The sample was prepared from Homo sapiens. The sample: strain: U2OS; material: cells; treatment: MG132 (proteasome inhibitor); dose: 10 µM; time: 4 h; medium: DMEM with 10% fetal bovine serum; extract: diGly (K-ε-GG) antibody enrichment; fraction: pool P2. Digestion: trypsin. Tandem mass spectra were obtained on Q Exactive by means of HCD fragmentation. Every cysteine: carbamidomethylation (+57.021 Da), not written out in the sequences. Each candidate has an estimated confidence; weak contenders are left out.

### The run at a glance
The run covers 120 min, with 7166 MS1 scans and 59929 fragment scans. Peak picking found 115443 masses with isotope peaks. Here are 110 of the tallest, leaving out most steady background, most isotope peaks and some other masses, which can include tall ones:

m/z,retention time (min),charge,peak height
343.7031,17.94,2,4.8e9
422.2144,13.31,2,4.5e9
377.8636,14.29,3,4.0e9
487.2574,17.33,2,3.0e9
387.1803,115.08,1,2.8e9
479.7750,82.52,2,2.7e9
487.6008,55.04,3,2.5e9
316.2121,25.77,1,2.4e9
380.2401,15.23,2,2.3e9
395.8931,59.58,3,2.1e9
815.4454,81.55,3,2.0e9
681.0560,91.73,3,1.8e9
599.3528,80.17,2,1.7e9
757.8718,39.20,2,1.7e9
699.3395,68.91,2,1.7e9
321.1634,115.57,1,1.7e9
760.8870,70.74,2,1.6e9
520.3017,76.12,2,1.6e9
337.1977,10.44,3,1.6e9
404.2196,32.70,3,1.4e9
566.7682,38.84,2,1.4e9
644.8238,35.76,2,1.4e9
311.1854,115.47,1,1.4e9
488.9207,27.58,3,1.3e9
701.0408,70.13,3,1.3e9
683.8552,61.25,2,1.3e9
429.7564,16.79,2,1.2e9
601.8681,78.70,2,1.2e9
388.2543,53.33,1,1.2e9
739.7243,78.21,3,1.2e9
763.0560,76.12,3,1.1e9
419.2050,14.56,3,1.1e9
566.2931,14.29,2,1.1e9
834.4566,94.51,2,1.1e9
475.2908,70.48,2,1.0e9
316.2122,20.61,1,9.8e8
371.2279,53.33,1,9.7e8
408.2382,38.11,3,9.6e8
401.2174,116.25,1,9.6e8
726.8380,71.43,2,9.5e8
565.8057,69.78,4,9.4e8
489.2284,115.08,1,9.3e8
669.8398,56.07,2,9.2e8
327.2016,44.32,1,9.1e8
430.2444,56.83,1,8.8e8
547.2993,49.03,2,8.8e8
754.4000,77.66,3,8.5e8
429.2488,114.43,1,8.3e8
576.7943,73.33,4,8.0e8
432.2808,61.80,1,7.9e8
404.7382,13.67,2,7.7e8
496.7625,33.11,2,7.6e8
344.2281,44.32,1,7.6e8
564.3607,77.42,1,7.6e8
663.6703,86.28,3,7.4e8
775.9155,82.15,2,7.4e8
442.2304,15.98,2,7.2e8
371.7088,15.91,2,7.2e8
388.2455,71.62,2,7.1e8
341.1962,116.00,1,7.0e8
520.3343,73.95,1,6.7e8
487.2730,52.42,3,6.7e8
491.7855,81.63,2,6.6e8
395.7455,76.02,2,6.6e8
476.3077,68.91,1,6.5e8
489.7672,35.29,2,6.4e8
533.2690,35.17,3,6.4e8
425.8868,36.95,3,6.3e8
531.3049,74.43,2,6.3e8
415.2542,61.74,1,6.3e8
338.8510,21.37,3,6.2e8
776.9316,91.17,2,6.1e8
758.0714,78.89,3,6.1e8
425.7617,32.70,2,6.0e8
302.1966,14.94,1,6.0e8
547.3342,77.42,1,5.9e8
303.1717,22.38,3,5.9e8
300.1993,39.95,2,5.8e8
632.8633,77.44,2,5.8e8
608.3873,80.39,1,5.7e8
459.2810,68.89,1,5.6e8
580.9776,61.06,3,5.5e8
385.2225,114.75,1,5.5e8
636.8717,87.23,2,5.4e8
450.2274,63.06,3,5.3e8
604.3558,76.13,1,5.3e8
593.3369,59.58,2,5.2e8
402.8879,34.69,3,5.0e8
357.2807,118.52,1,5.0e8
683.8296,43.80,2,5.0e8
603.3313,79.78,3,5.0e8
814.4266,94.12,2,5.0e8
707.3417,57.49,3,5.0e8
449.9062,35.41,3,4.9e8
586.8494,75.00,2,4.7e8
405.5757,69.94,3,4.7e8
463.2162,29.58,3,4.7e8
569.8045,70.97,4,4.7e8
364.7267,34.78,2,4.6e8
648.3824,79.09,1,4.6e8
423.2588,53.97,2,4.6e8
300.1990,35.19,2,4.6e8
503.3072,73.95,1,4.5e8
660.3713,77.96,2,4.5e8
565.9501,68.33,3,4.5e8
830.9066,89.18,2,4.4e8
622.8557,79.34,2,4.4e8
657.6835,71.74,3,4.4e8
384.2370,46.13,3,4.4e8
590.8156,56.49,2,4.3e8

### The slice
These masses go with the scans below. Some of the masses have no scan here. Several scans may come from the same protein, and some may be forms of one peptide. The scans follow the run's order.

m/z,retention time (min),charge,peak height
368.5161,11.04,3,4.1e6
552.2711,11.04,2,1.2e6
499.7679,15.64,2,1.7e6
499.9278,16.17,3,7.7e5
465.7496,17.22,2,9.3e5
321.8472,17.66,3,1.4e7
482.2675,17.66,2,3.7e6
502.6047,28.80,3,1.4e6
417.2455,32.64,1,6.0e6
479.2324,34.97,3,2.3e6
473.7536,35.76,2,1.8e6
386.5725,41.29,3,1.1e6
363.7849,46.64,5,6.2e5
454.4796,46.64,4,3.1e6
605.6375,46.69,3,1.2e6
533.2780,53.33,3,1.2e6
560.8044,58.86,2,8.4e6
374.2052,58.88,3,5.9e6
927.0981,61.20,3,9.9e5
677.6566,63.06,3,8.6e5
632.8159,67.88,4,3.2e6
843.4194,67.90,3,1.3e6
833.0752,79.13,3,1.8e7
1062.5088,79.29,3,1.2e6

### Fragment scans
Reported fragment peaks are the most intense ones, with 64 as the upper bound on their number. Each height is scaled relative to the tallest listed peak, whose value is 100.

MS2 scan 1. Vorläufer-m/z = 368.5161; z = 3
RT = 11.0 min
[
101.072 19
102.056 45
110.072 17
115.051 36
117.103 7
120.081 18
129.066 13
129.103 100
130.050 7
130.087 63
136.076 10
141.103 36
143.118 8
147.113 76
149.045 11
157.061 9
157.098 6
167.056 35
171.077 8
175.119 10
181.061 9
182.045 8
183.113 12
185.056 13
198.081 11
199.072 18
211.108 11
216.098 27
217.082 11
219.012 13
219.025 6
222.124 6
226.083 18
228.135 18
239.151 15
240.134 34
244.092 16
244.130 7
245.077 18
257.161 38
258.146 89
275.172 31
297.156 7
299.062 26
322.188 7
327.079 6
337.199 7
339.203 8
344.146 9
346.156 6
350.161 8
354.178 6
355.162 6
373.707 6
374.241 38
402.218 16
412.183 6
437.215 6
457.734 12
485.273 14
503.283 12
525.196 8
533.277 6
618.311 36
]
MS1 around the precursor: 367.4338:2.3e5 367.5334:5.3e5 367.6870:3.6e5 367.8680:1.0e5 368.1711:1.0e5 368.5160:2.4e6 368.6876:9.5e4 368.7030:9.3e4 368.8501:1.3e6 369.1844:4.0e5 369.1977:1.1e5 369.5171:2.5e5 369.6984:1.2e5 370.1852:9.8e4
Putative peptide: NEK[GG]DEVQK
Match confidence: confident
Runners-up: none
Fragment matches: immonium Q (101.072), immonium E (102.056), y1-H2O (129.103), y1-NH3 (130.087), y1 (147.113), a2 (216.098), b2-H2O (226.083), b2 (244.092), y2-H2O (257.161), y2-NH3 (258.146), y2 (275.172), int DEV (344.146), y3 (374.241), y4-H2O (485.273), y4 (503.283), y5 (618.311)

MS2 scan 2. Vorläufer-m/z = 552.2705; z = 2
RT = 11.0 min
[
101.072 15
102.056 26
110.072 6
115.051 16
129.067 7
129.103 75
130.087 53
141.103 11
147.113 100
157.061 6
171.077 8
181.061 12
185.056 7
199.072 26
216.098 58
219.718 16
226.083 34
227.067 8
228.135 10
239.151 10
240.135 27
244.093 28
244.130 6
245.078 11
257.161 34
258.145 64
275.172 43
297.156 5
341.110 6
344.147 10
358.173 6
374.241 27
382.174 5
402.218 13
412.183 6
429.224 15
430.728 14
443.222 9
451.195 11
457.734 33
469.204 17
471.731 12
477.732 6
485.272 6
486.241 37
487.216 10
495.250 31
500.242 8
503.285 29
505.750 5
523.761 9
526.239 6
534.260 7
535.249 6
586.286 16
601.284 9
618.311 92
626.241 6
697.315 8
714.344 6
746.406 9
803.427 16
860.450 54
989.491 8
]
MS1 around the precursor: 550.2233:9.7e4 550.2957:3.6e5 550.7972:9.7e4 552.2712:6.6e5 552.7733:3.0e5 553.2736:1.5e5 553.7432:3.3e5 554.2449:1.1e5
Same neutral mass as scan 1, at another charge and at about the same time. Recurring here: that scan's b2, y1, y2, y3, y4 and y5.
Putative peptide: NEK[GG]DEVQK
Match confidence: confident
Runners-up: none
Fragment matches: immonium Q (101.072), immonium E (102.056), y1-H2O (129.103), y1-NH3 (130.087), y1 (147.113), a2 (216.098), b2-H2O (226.083), b2-NH3 (227.067), int VQ (228.135), b2 (244.093), int DE (245.078), y2-H2O (257.161), y2-NH3 (258.145), y2 (275.172), int DEV (344.147), int K[GG]D (358.173), y3 (374.241), y6++ (430.728), b3-NH3 (469.204), y4-H2O (485.272), y7-H2O++ (486.241), int EK[GG]D (487.216), y7++ (495.250), y4 (503.285), int K[GG]DEV (586.286), y5-NH3 (601.284), y5 (618.311), y6 (860.450), y7 (989.491)

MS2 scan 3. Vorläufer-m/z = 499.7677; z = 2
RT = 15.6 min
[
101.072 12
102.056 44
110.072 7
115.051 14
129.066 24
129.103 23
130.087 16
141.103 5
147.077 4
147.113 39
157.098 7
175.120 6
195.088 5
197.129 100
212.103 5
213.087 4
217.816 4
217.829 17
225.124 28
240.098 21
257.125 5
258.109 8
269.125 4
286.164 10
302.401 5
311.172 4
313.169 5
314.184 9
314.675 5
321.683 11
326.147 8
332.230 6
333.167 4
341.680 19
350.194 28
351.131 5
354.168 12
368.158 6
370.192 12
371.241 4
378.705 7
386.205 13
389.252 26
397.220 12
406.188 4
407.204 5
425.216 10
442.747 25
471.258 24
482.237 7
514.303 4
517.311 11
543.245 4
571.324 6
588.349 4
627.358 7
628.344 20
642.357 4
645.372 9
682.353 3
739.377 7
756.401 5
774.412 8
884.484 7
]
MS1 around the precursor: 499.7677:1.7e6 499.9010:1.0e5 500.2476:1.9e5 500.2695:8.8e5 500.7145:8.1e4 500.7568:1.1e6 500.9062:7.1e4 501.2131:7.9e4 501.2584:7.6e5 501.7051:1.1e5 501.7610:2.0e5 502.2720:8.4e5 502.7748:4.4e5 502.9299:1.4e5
Putative peptide: [Gln->pyro-Glu]-QIEQQK[GG]K
Match confidence: confident
Runners-up: none
Fragment matches: immonium Q (101.072), immonium E (102.056), y1-H2O (129.103), y1-NH3 (130.087), y1 (147.113), a2 (197.129), b2 (225.124), y4-NH3++ (314.675), b3 (354.168), y2-H2O (371.241), y5-H2O++ (378.705), y2 (389.252), y3 (517.311), y4-H2O (627.358), y4-NH3 (628.344), y4 (645.372), y5-H2O (756.401), y5 (774.412)

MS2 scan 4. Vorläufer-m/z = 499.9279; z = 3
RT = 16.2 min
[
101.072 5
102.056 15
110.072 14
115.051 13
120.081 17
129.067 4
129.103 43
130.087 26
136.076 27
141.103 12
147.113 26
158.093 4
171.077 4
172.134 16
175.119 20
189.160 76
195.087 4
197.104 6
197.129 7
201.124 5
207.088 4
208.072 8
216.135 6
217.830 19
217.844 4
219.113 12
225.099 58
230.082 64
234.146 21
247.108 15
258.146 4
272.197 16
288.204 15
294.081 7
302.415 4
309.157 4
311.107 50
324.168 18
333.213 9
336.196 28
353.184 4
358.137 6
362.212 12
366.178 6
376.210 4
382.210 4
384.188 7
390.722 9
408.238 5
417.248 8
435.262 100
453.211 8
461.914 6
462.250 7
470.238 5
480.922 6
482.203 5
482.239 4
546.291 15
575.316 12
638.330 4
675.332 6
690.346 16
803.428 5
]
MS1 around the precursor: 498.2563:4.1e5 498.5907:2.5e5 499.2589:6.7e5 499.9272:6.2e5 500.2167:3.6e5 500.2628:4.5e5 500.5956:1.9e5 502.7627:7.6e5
Putative peptide: SHVEK[GG]LDNQVSK
Match confidence: confident
Runners-up: none
Fragment matches: immonium Q (101.072), immonium E (102.056), immonium H (110.072), y1-H2O (129.103), y1-NH3 (130.087), y1 (147.113), a2 (197.104), b2-H2O (207.088), y2-H2O (216.135), b2 (225.099), y2 (234.146), b3 (324.168), y3 (333.213), int DNQ (358.137), int HVE (366.178), b4 (453.211), y5 (575.316), y6 (690.346), y7 (803.428)

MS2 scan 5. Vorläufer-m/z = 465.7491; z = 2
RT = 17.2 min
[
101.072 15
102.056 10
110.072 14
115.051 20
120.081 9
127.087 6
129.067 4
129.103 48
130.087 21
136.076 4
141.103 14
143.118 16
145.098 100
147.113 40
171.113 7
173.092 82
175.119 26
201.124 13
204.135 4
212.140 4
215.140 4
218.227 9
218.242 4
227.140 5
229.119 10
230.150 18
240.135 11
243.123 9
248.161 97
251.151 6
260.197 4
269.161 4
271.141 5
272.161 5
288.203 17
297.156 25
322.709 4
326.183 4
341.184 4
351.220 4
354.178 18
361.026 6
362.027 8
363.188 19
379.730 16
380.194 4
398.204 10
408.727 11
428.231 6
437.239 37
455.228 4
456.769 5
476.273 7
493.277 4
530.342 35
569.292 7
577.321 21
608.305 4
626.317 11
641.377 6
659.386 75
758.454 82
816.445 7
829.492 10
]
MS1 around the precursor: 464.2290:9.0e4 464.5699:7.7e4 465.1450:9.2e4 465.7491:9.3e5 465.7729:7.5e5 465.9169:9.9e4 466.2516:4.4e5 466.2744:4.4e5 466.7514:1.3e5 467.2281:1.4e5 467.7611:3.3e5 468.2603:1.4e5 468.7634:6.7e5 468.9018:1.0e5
Putative peptide: [Gln->pyro-Glu]-QK[GG]TIDTK
Match confidence: fairly confident
Runners-up: none
Fragment matches: immonium Q (101.072), y1-H2O (129.103), y1-NH3 (130.087), y1 (147.113), y2-H2O (230.150), y2 (248.161), a2 (326.183), b2 (354.178), y3 (363.188), b3 (455.228), y4 (476.273), y5 (577.321)

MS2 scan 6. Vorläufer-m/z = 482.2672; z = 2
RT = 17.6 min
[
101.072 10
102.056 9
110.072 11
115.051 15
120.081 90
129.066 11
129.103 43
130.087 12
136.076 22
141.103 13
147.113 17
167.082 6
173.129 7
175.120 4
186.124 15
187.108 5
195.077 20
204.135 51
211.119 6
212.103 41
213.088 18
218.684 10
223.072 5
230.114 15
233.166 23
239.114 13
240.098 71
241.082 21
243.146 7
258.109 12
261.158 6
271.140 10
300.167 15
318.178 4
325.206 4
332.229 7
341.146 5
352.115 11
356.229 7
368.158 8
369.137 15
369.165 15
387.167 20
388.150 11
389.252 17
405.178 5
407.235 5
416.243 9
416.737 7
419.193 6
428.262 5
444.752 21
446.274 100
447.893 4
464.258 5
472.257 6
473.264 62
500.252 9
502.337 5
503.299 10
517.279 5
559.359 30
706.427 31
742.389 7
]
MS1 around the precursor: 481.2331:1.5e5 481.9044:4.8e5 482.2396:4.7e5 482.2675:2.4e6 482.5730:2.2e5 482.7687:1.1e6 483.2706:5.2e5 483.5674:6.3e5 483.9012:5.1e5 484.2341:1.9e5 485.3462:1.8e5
Putative peptide: QEFIK[GG]GK
Match confidence: confident
Runners-up: none
Fragment matches: a1 (101.072), immonium E (102.056), immonium F (120.081), y1-H2O (129.103), y1-NH3 (130.087), y1 (147.113), y2-H2O (186.124), y2-NH3 (187.108), y2 (204.135), a2 (230.114), int FI-CO (233.166), b2-H2O (240.098), b2-NH3 (241.082), b2 (258.109), int FI (261.158), int K[GG]G (300.167), int IK[GG] (356.229), b3-H2O (387.167), b3-NH3 (388.150), b3 (405.178), y3-H2O (428.262), y3 (446.274), parent-H2O++ (473.264), b4-H2O (500.252), int FIK[GG] (503.299), y4 (559.359), y5 (706.427), b5-H2O (742.389)

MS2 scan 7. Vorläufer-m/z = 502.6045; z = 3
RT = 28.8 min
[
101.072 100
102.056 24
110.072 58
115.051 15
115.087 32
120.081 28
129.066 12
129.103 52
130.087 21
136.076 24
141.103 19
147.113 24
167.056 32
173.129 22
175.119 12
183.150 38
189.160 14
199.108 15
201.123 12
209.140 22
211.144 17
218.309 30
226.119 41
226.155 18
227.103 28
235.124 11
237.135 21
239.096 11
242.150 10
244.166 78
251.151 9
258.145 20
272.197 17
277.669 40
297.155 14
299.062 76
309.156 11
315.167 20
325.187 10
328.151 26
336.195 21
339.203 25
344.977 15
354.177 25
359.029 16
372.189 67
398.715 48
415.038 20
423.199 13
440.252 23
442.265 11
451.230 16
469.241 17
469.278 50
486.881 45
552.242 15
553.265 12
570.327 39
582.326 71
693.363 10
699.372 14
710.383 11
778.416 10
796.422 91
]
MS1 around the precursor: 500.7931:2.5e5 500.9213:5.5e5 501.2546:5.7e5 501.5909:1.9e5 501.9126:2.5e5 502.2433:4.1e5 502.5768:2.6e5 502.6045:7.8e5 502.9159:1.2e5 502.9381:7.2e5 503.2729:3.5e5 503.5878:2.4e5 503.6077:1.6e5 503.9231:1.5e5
Putative peptide: K[GG]EPIQPETPQPK
Match confidence: confident
Runners-up: none
Fragment matches: immonium Q (101.072), immonium E (102.056), y1-H2O (129.103), y1-NH3 (130.087), y1 (147.113), b3-H2O++ (226.119), y2-H2O (226.155), b3++ (235.124), y2 (244.166), int PET (328.151), int PIQ (339.203), b2-H2O (354.177), b2 (372.189), y7++ (398.715), b3-H2O (451.230), b3 (469.241), y4 (469.278), int PETPQ (553.265), y5 (570.327), b4 (582.326), b5-NH3 (693.363), y6 (699.372), b5 (710.383), y7-H2O (778.416), y7 (796.422)

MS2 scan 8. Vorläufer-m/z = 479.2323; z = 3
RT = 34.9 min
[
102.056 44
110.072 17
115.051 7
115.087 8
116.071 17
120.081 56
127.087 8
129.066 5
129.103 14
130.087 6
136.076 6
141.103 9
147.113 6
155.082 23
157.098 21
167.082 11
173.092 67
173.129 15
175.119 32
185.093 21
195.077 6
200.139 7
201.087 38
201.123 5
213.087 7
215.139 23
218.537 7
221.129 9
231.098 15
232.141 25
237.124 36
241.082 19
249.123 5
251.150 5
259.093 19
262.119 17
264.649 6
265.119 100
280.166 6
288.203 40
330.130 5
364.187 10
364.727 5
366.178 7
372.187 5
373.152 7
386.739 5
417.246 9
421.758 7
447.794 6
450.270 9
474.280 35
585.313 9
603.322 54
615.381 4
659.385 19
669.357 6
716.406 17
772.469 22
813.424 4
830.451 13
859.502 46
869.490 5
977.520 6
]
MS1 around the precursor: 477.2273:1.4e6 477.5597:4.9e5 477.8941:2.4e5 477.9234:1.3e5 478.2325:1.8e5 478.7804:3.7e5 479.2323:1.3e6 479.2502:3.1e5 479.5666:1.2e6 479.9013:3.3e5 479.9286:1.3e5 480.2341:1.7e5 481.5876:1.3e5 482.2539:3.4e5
Putative peptide: AEEEFNIEK[GG]GR
Match confidence: confident
Runners-up: none
Fragment matches: immonium E (102.056), immonium F (120.081), a2 (173.092), y1 (175.119), b2 (201.087), y2 (232.141), b3 (330.130), y3 (474.280), y4-H2O (585.313), y4 (603.322), y5 (716.406), y6-NH3 (813.424), y6 (830.451), y7 (977.520)

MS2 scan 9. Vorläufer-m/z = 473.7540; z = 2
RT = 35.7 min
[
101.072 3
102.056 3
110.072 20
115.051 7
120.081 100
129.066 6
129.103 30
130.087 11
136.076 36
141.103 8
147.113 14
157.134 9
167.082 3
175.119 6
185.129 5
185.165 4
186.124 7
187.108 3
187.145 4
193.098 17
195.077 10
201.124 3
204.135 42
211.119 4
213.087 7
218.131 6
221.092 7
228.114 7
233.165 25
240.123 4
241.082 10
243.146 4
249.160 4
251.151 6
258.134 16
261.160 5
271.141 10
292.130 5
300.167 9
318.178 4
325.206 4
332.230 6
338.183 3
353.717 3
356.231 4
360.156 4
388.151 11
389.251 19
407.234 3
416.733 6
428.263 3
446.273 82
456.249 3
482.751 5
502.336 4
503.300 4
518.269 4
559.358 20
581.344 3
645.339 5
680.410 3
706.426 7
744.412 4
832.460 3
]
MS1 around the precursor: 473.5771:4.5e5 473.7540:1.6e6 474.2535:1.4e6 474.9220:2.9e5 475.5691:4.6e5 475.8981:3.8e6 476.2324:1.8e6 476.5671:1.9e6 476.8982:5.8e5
Compared with scan 6, this peptide measures about 17.03 Da lighter. The peaks in common include scan 6's y1, y2, y3, y4 and y5. Moved by the same mass: that scan's b2 to 241.082, b3 to 388.151.
Putative peptide: [Gln->pyro-Glu]-QEFIK[GG]GK
Match confidence: confident
Runners-up: none
Fragment matches: immonium Q (101.072), immonium E (102.056), immonium F (120.081), y1-H2O (129.103), y1-NH3 (130.087), y1 (147.113), y2-H2O (186.124), y2-NH3 (187.108), y2 (204.135), a2 (213.087), int FI-CO (233.165), b2 (241.082), int FI (261.160), int K[GG]G (300.167), y5++ (353.717), int IK[GG] (356.231), a3 (360.156), b3 (388.151), y3-H2O (428.263), y3 (446.273), int FIK[GG] (503.300), y4 (559.358), y5 (706.426)

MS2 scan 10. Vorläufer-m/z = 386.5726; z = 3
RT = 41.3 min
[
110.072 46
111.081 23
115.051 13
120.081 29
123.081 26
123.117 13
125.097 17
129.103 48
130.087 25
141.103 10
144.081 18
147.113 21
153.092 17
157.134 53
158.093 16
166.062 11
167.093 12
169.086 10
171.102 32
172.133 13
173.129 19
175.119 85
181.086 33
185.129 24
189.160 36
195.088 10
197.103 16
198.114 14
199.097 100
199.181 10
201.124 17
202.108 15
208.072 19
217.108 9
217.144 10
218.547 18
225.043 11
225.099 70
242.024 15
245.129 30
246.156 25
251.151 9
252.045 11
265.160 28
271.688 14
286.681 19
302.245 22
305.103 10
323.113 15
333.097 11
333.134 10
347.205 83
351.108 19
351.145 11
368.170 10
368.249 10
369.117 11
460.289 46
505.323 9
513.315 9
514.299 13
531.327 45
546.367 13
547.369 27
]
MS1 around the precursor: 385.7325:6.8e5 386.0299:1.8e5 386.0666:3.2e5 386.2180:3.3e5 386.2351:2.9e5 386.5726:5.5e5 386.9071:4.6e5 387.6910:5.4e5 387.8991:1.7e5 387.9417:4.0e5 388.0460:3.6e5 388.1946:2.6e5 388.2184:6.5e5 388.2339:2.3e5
Putative peptide: LSK[GG]ALALTAR
Match confidence: confident
Runners-up: none
Fragment matches: y1-NH3 (158.093), a2 (173.129), y1 (175.119), b2 (201.124), y2 (246.156), y3 (347.205), y4 (460.289), y5-H2O (513.315), b4 (514.299), y5 (531.327)

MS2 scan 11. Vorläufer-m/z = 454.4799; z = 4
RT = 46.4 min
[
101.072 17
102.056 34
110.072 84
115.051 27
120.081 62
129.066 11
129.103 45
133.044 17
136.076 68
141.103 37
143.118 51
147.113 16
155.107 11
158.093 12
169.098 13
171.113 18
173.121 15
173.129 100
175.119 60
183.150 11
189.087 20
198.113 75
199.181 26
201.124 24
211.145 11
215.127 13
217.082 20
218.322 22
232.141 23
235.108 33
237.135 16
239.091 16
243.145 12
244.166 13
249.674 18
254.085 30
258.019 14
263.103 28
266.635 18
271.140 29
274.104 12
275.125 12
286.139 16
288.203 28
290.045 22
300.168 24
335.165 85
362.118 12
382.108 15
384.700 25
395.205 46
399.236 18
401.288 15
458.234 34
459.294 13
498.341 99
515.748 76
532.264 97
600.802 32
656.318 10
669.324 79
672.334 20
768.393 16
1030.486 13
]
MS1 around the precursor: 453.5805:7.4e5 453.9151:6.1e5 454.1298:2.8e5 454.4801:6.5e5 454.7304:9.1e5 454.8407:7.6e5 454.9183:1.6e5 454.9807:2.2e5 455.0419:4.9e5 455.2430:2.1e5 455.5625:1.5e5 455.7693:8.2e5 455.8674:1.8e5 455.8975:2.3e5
Putative peptide: GK[GG]VSEGIDFVHHYGR
Match confidence: confident
Runners-up: none
Fragment matches: immonium E (102.056), immonium H (110.072), immonium F (120.081), immonium Y (136.076), int GI-CO (143.118), y1-NH3 (158.093), int GI (171.113), y1 (175.119), int SE-CO (189.087), int SE (217.082), y2 (232.141), int DF-CO (235.108), int VH (237.135), int DF (263.103), y4++ (266.635), int SEG (274.104), int HH (275.125), int GID (286.139), b2 (300.168), y5++ (335.165), y6++ (384.700), y3 (395.205), b3 (399.236), y7++ (458.234), y8++ (515.748), y4 (532.264), y10++ (600.802), y11-H2O++ (656.318), y5 (669.324), b6 (672.334), y6 (768.393), y8 (1030.486)

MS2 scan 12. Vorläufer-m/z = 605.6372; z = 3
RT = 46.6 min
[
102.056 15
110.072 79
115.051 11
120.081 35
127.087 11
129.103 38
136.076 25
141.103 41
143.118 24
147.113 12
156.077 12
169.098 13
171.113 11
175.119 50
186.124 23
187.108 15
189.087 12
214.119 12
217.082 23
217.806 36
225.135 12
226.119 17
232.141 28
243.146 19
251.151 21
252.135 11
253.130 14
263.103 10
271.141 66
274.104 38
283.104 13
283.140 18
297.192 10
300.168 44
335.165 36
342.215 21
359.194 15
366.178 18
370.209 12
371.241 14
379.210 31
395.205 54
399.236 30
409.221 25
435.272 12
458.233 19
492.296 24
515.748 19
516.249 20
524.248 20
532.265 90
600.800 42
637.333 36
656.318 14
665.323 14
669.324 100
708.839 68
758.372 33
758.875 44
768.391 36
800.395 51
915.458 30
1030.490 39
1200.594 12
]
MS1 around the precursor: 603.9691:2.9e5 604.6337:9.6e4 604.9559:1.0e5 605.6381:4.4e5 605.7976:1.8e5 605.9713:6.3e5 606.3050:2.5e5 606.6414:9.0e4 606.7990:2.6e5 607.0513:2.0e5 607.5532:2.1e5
The same neutral mass as scan 11, at another charge and at about the same time. The peaks in common include scan 11's y4, y5, y5++, y6, y7++, y8, y8++ and y10++.
Putative peptide: GK[GG]VSEGIDFVHHYGR
Match confidence: confident
Runners-up: none
Fragment matches: immonium E (102.056), immonium H (110.072), immonium F (120.081), immonium Y (136.076), int GI-CO (143.118), int VS-H2O (169.098), int GI (171.113), y1 (175.119), int VS (187.108), int SE-CO (189.087), int SE (217.082), y2 (232.141), int DF (263.103), int SEG (274.104), b2-NH3 (283.140), b2 (300.168), y5++ (335.165), int K[GG]V (342.215), a3 (371.241), y3 (395.205), b3 (399.236), y7++ (458.233), y8++ (515.748), y8++ 13C (516.249), y4 (532.265), y10++ (600.800), y11-H2O++ (656.318), y11++ (665.323), y5 (669.324), y12++ (708.839), y13++ (758.372), y13++ 13C (758.875), y6 (768.391), y7 (915.458), y8 (1030.490), y10 (1200.594)

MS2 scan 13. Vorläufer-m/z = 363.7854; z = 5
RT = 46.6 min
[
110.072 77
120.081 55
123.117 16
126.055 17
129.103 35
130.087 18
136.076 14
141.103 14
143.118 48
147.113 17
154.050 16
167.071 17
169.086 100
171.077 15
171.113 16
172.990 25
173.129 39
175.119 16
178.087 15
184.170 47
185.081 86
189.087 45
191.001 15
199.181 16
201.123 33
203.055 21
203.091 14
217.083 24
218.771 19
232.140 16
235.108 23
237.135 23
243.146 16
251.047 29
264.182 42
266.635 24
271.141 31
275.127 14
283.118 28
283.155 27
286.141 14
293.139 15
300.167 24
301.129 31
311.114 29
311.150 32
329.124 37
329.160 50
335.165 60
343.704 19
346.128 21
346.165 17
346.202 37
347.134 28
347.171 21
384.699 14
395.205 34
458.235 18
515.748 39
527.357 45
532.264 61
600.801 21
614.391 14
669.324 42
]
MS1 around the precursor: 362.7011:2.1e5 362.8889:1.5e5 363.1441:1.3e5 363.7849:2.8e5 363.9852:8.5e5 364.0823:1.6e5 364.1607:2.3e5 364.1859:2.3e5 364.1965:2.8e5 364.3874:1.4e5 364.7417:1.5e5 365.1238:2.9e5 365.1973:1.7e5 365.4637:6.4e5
Same neutral mass as scan 11, at another charge and at about the same time. Shared peaks include scan 11's y4, y4++, y5, y5++, y6++, y7++, y8++ and y10++.
Putative peptide: GK[GG]VSEGIDFVHHYGR
Match confidence: confident
Runners-up: none
Fragment matches: immonium H (110.072), immonium F (120.081), immonium Y (136.076), y1 (175.119), y2 (232.140), y4++ (266.635), int GID (286.141), b2 (300.167), y5++ (335.165), y6++ (384.699), y3 (395.205), y7++ (458.235), y8++ (515.748), y4 (532.264), y10++ (600.801), y5 (669.324)

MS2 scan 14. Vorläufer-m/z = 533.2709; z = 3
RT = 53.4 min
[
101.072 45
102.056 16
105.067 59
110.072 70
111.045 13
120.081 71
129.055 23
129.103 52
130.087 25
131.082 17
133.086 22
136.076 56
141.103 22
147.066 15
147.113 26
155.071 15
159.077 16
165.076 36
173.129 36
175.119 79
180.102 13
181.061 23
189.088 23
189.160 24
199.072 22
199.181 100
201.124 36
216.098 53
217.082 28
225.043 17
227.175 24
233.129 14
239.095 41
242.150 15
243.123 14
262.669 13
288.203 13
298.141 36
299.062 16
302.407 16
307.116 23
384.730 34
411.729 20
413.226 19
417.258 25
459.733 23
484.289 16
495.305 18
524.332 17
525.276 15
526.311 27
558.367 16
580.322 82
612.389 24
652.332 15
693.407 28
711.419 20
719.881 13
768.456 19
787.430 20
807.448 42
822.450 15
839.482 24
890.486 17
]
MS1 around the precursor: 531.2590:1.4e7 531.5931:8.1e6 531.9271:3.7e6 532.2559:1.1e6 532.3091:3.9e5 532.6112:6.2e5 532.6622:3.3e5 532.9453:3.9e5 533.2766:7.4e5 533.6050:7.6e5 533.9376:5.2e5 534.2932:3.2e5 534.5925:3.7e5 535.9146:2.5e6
Putative peptide: SQDTVLM[Oxidation]NLYK[GG]R
Match confidence: fairly confident
Runners-up: none
Fragment matches: immonium Q (101.072), immonium Y (136.076), y1 (175.119), b2-NH3 (199.072), b2 (216.098), y2 (417.258), y3 (580.322), y4 (693.407), y5 (807.448), y6-CH4SO (890.486)

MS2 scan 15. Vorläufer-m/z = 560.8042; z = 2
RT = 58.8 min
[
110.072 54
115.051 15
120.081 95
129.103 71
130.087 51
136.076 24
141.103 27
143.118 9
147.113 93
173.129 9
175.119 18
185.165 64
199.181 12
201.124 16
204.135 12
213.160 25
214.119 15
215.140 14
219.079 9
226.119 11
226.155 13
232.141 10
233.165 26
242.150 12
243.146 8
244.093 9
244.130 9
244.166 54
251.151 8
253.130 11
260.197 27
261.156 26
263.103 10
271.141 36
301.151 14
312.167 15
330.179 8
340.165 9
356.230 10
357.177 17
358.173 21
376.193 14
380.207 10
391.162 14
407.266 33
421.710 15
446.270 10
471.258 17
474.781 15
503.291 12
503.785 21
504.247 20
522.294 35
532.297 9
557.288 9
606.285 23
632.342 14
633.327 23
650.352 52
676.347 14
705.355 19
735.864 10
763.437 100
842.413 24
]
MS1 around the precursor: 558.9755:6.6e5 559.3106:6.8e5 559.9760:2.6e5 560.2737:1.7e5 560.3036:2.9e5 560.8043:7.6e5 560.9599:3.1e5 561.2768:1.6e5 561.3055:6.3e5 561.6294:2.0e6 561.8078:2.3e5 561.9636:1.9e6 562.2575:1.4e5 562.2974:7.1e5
Putative peptide: DK[GG]IQDFLK
Match confidence: confident
Runners-up: none
Fragment matches: immonium F (120.081), y1-H2O (129.103), y1-NH3 (130.087), y1 (147.113), y2 (260.197), a2 (330.179), b2-H2O (340.165), int IQD (357.177), b2 (358.173), int QDF (391.162), y3 (407.266), b3 (471.258), y7++ (503.291), int IQDF (504.247), y4 (522.294), y5-H2O (632.342), y5-NH3 (633.327), y5 (650.352), y6 (763.437)

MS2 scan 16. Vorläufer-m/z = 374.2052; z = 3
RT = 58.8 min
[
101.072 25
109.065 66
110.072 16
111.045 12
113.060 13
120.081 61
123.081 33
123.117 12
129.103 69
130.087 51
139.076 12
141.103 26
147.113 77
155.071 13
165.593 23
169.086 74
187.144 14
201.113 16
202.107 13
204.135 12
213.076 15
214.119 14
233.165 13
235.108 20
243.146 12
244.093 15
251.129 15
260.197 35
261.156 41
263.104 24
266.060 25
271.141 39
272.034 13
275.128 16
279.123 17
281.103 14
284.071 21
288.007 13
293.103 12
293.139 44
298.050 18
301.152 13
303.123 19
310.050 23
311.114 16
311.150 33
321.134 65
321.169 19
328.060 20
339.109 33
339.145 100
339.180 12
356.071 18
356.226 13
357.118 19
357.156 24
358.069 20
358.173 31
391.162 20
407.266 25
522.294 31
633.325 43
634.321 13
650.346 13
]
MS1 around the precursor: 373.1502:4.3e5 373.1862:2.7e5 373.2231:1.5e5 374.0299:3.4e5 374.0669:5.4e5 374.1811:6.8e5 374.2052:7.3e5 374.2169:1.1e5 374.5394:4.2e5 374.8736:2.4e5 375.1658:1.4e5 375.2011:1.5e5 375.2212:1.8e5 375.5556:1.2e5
Same neutral mass as scan 15, at another charge and at about the same time. Shared peaks include scan 15's b2, y1, y2, y3, y4 and y5.
Putative peptide: DK[GG]IQDFLK
Match confidence: confident
Runners-up: none
Fragment matches: immonium Q (101.072), immonium F (120.081), y1-H2O (129.103), y1-NH3 (130.087), y1 (147.113), y3++ (204.135), y2 (260.197), b2 (358.173), int QDF (391.162), y3 (407.266), y4 (522.294), y5-NH3 (633.325), y5 (650.346)

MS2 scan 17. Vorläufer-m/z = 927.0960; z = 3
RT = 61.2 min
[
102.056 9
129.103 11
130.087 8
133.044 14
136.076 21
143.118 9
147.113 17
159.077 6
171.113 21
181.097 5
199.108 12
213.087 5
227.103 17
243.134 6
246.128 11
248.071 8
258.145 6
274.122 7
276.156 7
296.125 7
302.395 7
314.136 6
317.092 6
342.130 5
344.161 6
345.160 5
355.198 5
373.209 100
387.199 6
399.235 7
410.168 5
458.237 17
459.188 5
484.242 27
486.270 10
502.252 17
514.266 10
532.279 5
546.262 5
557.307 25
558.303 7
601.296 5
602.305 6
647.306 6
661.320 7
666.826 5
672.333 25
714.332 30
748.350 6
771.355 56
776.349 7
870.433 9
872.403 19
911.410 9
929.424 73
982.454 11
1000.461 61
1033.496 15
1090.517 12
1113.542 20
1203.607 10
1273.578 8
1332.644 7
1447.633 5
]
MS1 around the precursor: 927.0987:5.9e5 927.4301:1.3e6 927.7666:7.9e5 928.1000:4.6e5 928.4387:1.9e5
Putative peptide: ASGK[GG]VDPTYGLESSCIAGTGPDEPEK
Match confidence: confident
Runners-up: none
Fragment matches: immonium E (102.056), y1-H2O (129.103), y1-NH3 (130.087), immonium C(cam) (133.044), immonium Y (136.076), int GL-CO (143.118), y1 (147.113), b2 (159.077), int GL (171.113), int PT-H2O (181.097), int PT (199.108), int DP (213.087), int EP (227.103), int LE (243.134), int CI-CO (246.128), int SC (248.071), y2-H2O (258.145), int CI (274.122), y2 (276.156), int DPT-H2O (296.125), int DPT (314.136), int PDE (342.130), int CIA (345.160), y3-H2O (355.198), y3 (373.209), int SGK[GG] (387.199), int GK[GG]V (399.235), b4 (458.237), y4-H2O (484.242), int SGK[GG]V (486.270), y4 (502.252), int GK[GG]VD (514.266), int PTYGL (532.279), b5 (557.307), b11++ (602.305), int PTYGLE (661.320), b12++ (666.826), b6 (672.333), y6 (714.332), y7 (771.355), b8 (870.433), y8 (872.403), y9-H2O (911.410), y9 (929.424), y10-H2O (982.454), y10 (1000.461), b9 (1033.496), b10 (1090.517), y11 (1113.542), b11 (1203.607), y12 (1273.578), b12 (1332.644), y14 (1447.633)

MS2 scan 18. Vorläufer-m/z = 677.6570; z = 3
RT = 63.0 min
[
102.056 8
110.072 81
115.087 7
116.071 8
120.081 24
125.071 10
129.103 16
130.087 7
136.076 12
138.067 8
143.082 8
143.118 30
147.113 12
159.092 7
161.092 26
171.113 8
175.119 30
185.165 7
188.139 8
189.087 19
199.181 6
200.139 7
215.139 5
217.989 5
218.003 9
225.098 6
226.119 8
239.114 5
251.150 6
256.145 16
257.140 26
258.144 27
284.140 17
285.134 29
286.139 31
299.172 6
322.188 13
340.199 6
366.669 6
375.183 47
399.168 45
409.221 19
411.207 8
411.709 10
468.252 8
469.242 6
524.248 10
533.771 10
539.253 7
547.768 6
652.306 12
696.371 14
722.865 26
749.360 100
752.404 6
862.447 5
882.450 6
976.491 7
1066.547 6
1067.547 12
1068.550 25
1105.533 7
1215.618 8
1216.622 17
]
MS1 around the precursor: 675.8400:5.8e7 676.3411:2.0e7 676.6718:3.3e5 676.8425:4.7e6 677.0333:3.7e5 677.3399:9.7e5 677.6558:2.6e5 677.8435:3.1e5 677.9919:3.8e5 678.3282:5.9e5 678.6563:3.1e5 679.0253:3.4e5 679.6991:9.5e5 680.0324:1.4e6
Putative peptide: TSPWDPK[GG]ENLPQDYAR
Match confidence: confident
Runners-up: none
Fragment matches: immonium E (102.056), immonium Y (136.076), immonium W (159.092), a2 (161.092), y1 (175.119), b2 (189.087), a3 (258.144), b3 (286.139), y6-NH3++ (366.669), y6++ (375.183), int PWD (399.168), y3 (409.221), int PK[GG]E (469.242), y4 (524.248), y5 (652.306), int PK[GG]ENL (696.371), y11++ (722.865), y6 (749.360), y7 (862.447), y8 (976.491), y9 (1105.533)

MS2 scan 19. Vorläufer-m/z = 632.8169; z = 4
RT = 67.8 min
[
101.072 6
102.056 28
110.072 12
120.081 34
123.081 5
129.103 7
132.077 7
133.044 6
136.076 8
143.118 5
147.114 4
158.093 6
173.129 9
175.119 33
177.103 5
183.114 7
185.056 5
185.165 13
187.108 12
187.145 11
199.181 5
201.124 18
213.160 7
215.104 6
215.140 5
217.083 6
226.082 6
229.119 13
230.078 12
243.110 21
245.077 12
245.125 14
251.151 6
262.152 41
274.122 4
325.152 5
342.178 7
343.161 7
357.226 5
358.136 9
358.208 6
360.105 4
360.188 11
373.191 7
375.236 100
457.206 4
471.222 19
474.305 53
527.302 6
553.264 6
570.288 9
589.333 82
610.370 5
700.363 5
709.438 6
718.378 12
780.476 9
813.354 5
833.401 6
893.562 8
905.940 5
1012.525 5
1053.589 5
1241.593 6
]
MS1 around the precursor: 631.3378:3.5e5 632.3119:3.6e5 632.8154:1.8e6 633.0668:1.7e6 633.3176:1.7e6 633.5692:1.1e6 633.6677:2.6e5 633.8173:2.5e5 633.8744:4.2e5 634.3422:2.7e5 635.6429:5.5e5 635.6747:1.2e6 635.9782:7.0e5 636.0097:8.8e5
Putative peptide: LDNQVSK[GG]VHLEGFNDEDVISR
Match confidence: confident
Runners-up: none
Fragment matches: immonium Q (101.072), immonium E (102.056), immonium H (110.072), immonium F (120.081), y1-NH3 (158.093), y1 (175.119), int VS (187.108), a2 (201.124), int DV (215.104), int DE-CO (217.083), b2 (229.119), int DN (230.078), int NQ (243.110), int DE (245.077), y2-NH3 (245.125), int HL (251.151), y2 (262.152), b3-H2O (325.152), int NQV (342.178), b3 (343.161), y3-H2O (357.226), int DNQ (358.136), y3-NH3 (358.208), int DED (360.105), y3 (375.236), int DNQV (457.206), b4 (471.222), y4 (474.305), b5-NH3 (553.264), b5 (570.288), y5 (589.333), y6-H2O (700.363), y6 (718.378), y7 (833.401), b15++ (905.940)
Probably co-isolated: VLCLAVAVGHVK/2 at m/z 633.37, with y1 (147.114), b2 (213.160), b3 (373.191), y6 (610.370), y7 (709.438), y8 (780.476), y9 (893.562), y10 (1053.589)

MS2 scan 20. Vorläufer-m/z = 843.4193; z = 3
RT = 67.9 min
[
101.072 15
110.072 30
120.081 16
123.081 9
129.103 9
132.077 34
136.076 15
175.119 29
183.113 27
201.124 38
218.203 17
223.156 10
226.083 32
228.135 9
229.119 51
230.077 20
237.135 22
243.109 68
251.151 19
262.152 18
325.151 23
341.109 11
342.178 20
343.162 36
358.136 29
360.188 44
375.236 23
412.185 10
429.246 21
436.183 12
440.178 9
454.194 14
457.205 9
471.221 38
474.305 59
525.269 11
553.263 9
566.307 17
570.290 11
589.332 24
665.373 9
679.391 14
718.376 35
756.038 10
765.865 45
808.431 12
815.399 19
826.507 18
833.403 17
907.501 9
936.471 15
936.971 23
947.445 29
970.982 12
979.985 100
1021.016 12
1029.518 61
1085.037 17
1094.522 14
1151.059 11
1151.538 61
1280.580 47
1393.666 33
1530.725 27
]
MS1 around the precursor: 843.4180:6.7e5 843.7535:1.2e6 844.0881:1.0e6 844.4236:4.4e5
The same neutral mass as scan 19, at another charge and at about the same time. Shared peaks include scan 19's b5, y1, y2, y3, y4, y5, y6 and y7.
Putative peptide: LDNQVSK[GG]VHLEGFNDEDVISR
Match confidence: confident
Runners-up: none
Fragment matches: immonium Q (101.072), immonium H (110.072), immonium F (120.081), y1 (175.119), a2 (201.124), int HL-CO (223.156), int QV (228.135), b2 (229.119), int DN (230.077), int VH (237.135), int NQ (243.109), int HL (251.151), y2 (262.152), b3-H2O (325.151), int NQV (342.178), b3 (343.162), int DNQ (358.136), y3 (375.236), int VSK[GG] (429.246), b4-NH3 (454.194), int DNQV (457.205), b4 (471.221), y4 (474.305), b5-NH3 (553.263), int SK[GG]VH (566.307), b5 (570.290), y5 (589.332), y6 (718.376), y13++ (765.865), y14++ (815.399), y7 (833.403), y15++ (936.471), y15++ 13C (936.971), y8 (947.445), y16-H2O++ (970.982), y16++ (979.985), y17++ (1029.518), y18-NH3++ (1085.037), y9 (1094.522), y10 (1151.538), y11 (1280.580), y12 (1393.666), y13 (1530.725)

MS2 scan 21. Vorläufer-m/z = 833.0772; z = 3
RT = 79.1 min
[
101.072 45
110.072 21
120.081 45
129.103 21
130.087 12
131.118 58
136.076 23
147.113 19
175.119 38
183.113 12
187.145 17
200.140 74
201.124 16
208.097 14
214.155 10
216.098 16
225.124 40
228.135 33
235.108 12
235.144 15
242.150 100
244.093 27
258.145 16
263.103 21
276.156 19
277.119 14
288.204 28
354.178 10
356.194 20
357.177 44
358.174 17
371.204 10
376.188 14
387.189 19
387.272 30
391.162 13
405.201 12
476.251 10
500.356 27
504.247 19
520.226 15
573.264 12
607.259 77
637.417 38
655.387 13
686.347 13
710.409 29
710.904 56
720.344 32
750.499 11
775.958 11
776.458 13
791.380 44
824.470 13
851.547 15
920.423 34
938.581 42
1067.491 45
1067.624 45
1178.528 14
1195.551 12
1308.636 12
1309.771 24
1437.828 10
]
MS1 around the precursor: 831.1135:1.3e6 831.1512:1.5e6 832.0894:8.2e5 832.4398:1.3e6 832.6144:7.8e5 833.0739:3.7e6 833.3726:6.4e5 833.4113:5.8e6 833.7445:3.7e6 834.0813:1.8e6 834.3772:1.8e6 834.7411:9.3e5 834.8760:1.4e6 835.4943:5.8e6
Putative peptide: IQDFLK[GG]DSQLQFEAISDEEK
Match confidence: confident
Runners-up: none
Fragment matches: immonium Q (101.072), immonium F (120.081), y1-H2O (129.103), y1-NH3 (130.087), y1 (147.113), a2 (214.155), b2-NH3 (225.124), b2 (242.150), y2-H2O (258.145), y2 (276.156), b3 (357.177), int DFL (376.188), y3-H2O (387.189), int QDF (391.162), y3 (405.201), a4 (476.251), b4 (504.247), y4 (520.226), int K[GG]DSQ (573.264), y5 (607.259), y6 (720.344), y7 (791.380), y8 (920.423), y9 (1067.491), y10-NH3 (1178.528), y10 (1195.551), y11 (1308.636)

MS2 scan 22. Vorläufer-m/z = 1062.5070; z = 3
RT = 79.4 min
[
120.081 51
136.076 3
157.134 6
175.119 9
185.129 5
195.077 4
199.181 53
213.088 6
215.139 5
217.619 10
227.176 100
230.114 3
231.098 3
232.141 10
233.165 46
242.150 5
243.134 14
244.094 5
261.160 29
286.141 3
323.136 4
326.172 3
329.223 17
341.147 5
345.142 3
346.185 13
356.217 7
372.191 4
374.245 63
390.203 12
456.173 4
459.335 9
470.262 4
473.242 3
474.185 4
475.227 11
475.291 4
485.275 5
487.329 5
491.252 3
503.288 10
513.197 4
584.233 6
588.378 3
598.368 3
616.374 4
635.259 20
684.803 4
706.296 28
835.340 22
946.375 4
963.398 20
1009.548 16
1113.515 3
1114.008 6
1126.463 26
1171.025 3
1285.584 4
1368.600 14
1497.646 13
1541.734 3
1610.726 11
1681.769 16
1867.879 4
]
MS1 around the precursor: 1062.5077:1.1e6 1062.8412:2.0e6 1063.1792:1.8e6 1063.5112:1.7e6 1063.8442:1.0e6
Putative peptide: LLFIETQDGAETSVALEK[GG]YQEACENGR
Match confidence: confident
Runners-up: none
Fragment matches: immonium F (120.081), immonium Y (136.076), int AL-CO (157.134), y1 (175.119), int AL (185.129), a2 (199.181), int ET-H2O (213.088), int IE-CO (215.139), b2 (227.176), int TQ (230.114), int ET (231.098), y2 (232.141), int LF-CO (233.165), int IE (243.134), int QD (244.094), int LF (261.160), y6-NH3++ (345.142), y3 (346.185), int EK[GG] (372.191), b3 (374.245), int FIE (390.203), a4 (459.335), int ETQD (474.185), y4 (475.227), int LEK[GG] (485.275), b4 (487.329), int FIET (491.252), int LFIE (503.288), a5 (588.378), b5 (616.374), y5 (635.259), y10++ (684.803), y6 (706.296), y7 (835.340), y8-NH3 (946.375), y8 (963.398), y19++ (1113.515), y19++ 13C (1114.008), y9 (1126.463), y20++ (1171.025), y22++ (1285.584), y10 (1368.600), y11 (1497.646), y12 (1610.726), y13 (1681.769), y15 (1867.879)

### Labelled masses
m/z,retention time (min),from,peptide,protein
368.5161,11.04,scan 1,NEK[GG]DEVQK,SSX2IP
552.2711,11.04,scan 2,NEK[GG]DEVQK,SSX2IP
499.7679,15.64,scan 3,[Gln->pyro-Glu]-QIEQQK[GG]K,ATP6V1E1 (or a close relative)
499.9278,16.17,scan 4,SHVEK[GG]LDNQVSK,SSX2IP
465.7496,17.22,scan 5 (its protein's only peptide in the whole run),[Gln->pyro-Glu]-QK[GG]TIDTK,CDCA7 (or a close relative) (rests on one peptide)
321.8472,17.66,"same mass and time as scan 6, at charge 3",QEFIK[GG]GK,PRIM2
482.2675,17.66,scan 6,QEFIK[GG]GK,PRIM2
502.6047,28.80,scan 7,K[GG]EPIQPETPQPK,PRIM2
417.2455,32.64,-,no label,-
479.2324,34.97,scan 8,AEEEFNIEK[GG]GR,ATP6V1E1 (or a close relative)
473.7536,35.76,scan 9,[Gln->pyro-Glu]-QEFIK[GG]GK,PRIM2
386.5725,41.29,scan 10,LSK[GG]ALALTAR,PRIM2
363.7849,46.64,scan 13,GK[GG]VSEGIDFVHHYGR,ERCC2
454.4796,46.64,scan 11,GK[GG]VSEGIDFVHHYGR,ERCC2
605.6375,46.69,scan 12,GK[GG]VSEGIDFVHHYGR,ERCC2
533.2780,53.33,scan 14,SQDTVLM[Oxidation]NLYK[GG]R,TSR1
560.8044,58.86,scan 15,DK[GG]IQDFLK,PRIM2
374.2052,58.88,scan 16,DK[GG]IQDFLK,PRIM2
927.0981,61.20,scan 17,ASGK[GG]VDPTYGLESSCIAGTGPDEPEK,SMARCC1
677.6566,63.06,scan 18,TSPWDPK[GG]ENLPQDYAR,TSR1
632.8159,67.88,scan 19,LDNQVSK[GG]VHLEGFNDEDVISR,SSX2IP
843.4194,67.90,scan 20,LDNQVSK[GG]VHLEGFNDEDVISR,SSX2IP
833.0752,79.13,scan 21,IQDFLK[GG]DSQLQFEAISDEEK,PRIM2
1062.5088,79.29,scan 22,LLFIETQDGAETSVALEK[GG]YQEACENGR,ERCC2

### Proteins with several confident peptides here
- Scans 1, 2, 4, 19 and 20: 3 peptides of Afadin- and alpha-actinin-binding protein (SSX2IP, Q9Y2D8). These scans cover residues 175-182 and 351-376 of its 614 residues.
- Scans 3 and 8: 2 peptides of V-type proton ATPase subunit E 1 (ATP6V1E1, P36543). These scans cover residues 34-44 and 63-69 of its 226 residues. Each could also come from a close relative.
- Scans 6, 7, 9, 10, 15, 16 and 21: 5 peptides of DNA primase large subunit (PRIM2, P49643). These scans cover residues 138-159, 226-235, 329-335 and 463-474 of its 509 residues.
- Scans 11, 12, 13 and 22: 2 peptides of General transcription and DNA repair factor IIH helicase subunit XPD (ERCC2, P18074). These scans cover residues 566-592 and 602-616 of its 760 residues.
- Scans 14 and 18: 2 peptides of Pre-rRNA-processing protein TSR1 homolog (TSR1, Q2NL82). These scans cover residues 511-526 and 761-772 of its 804 residues.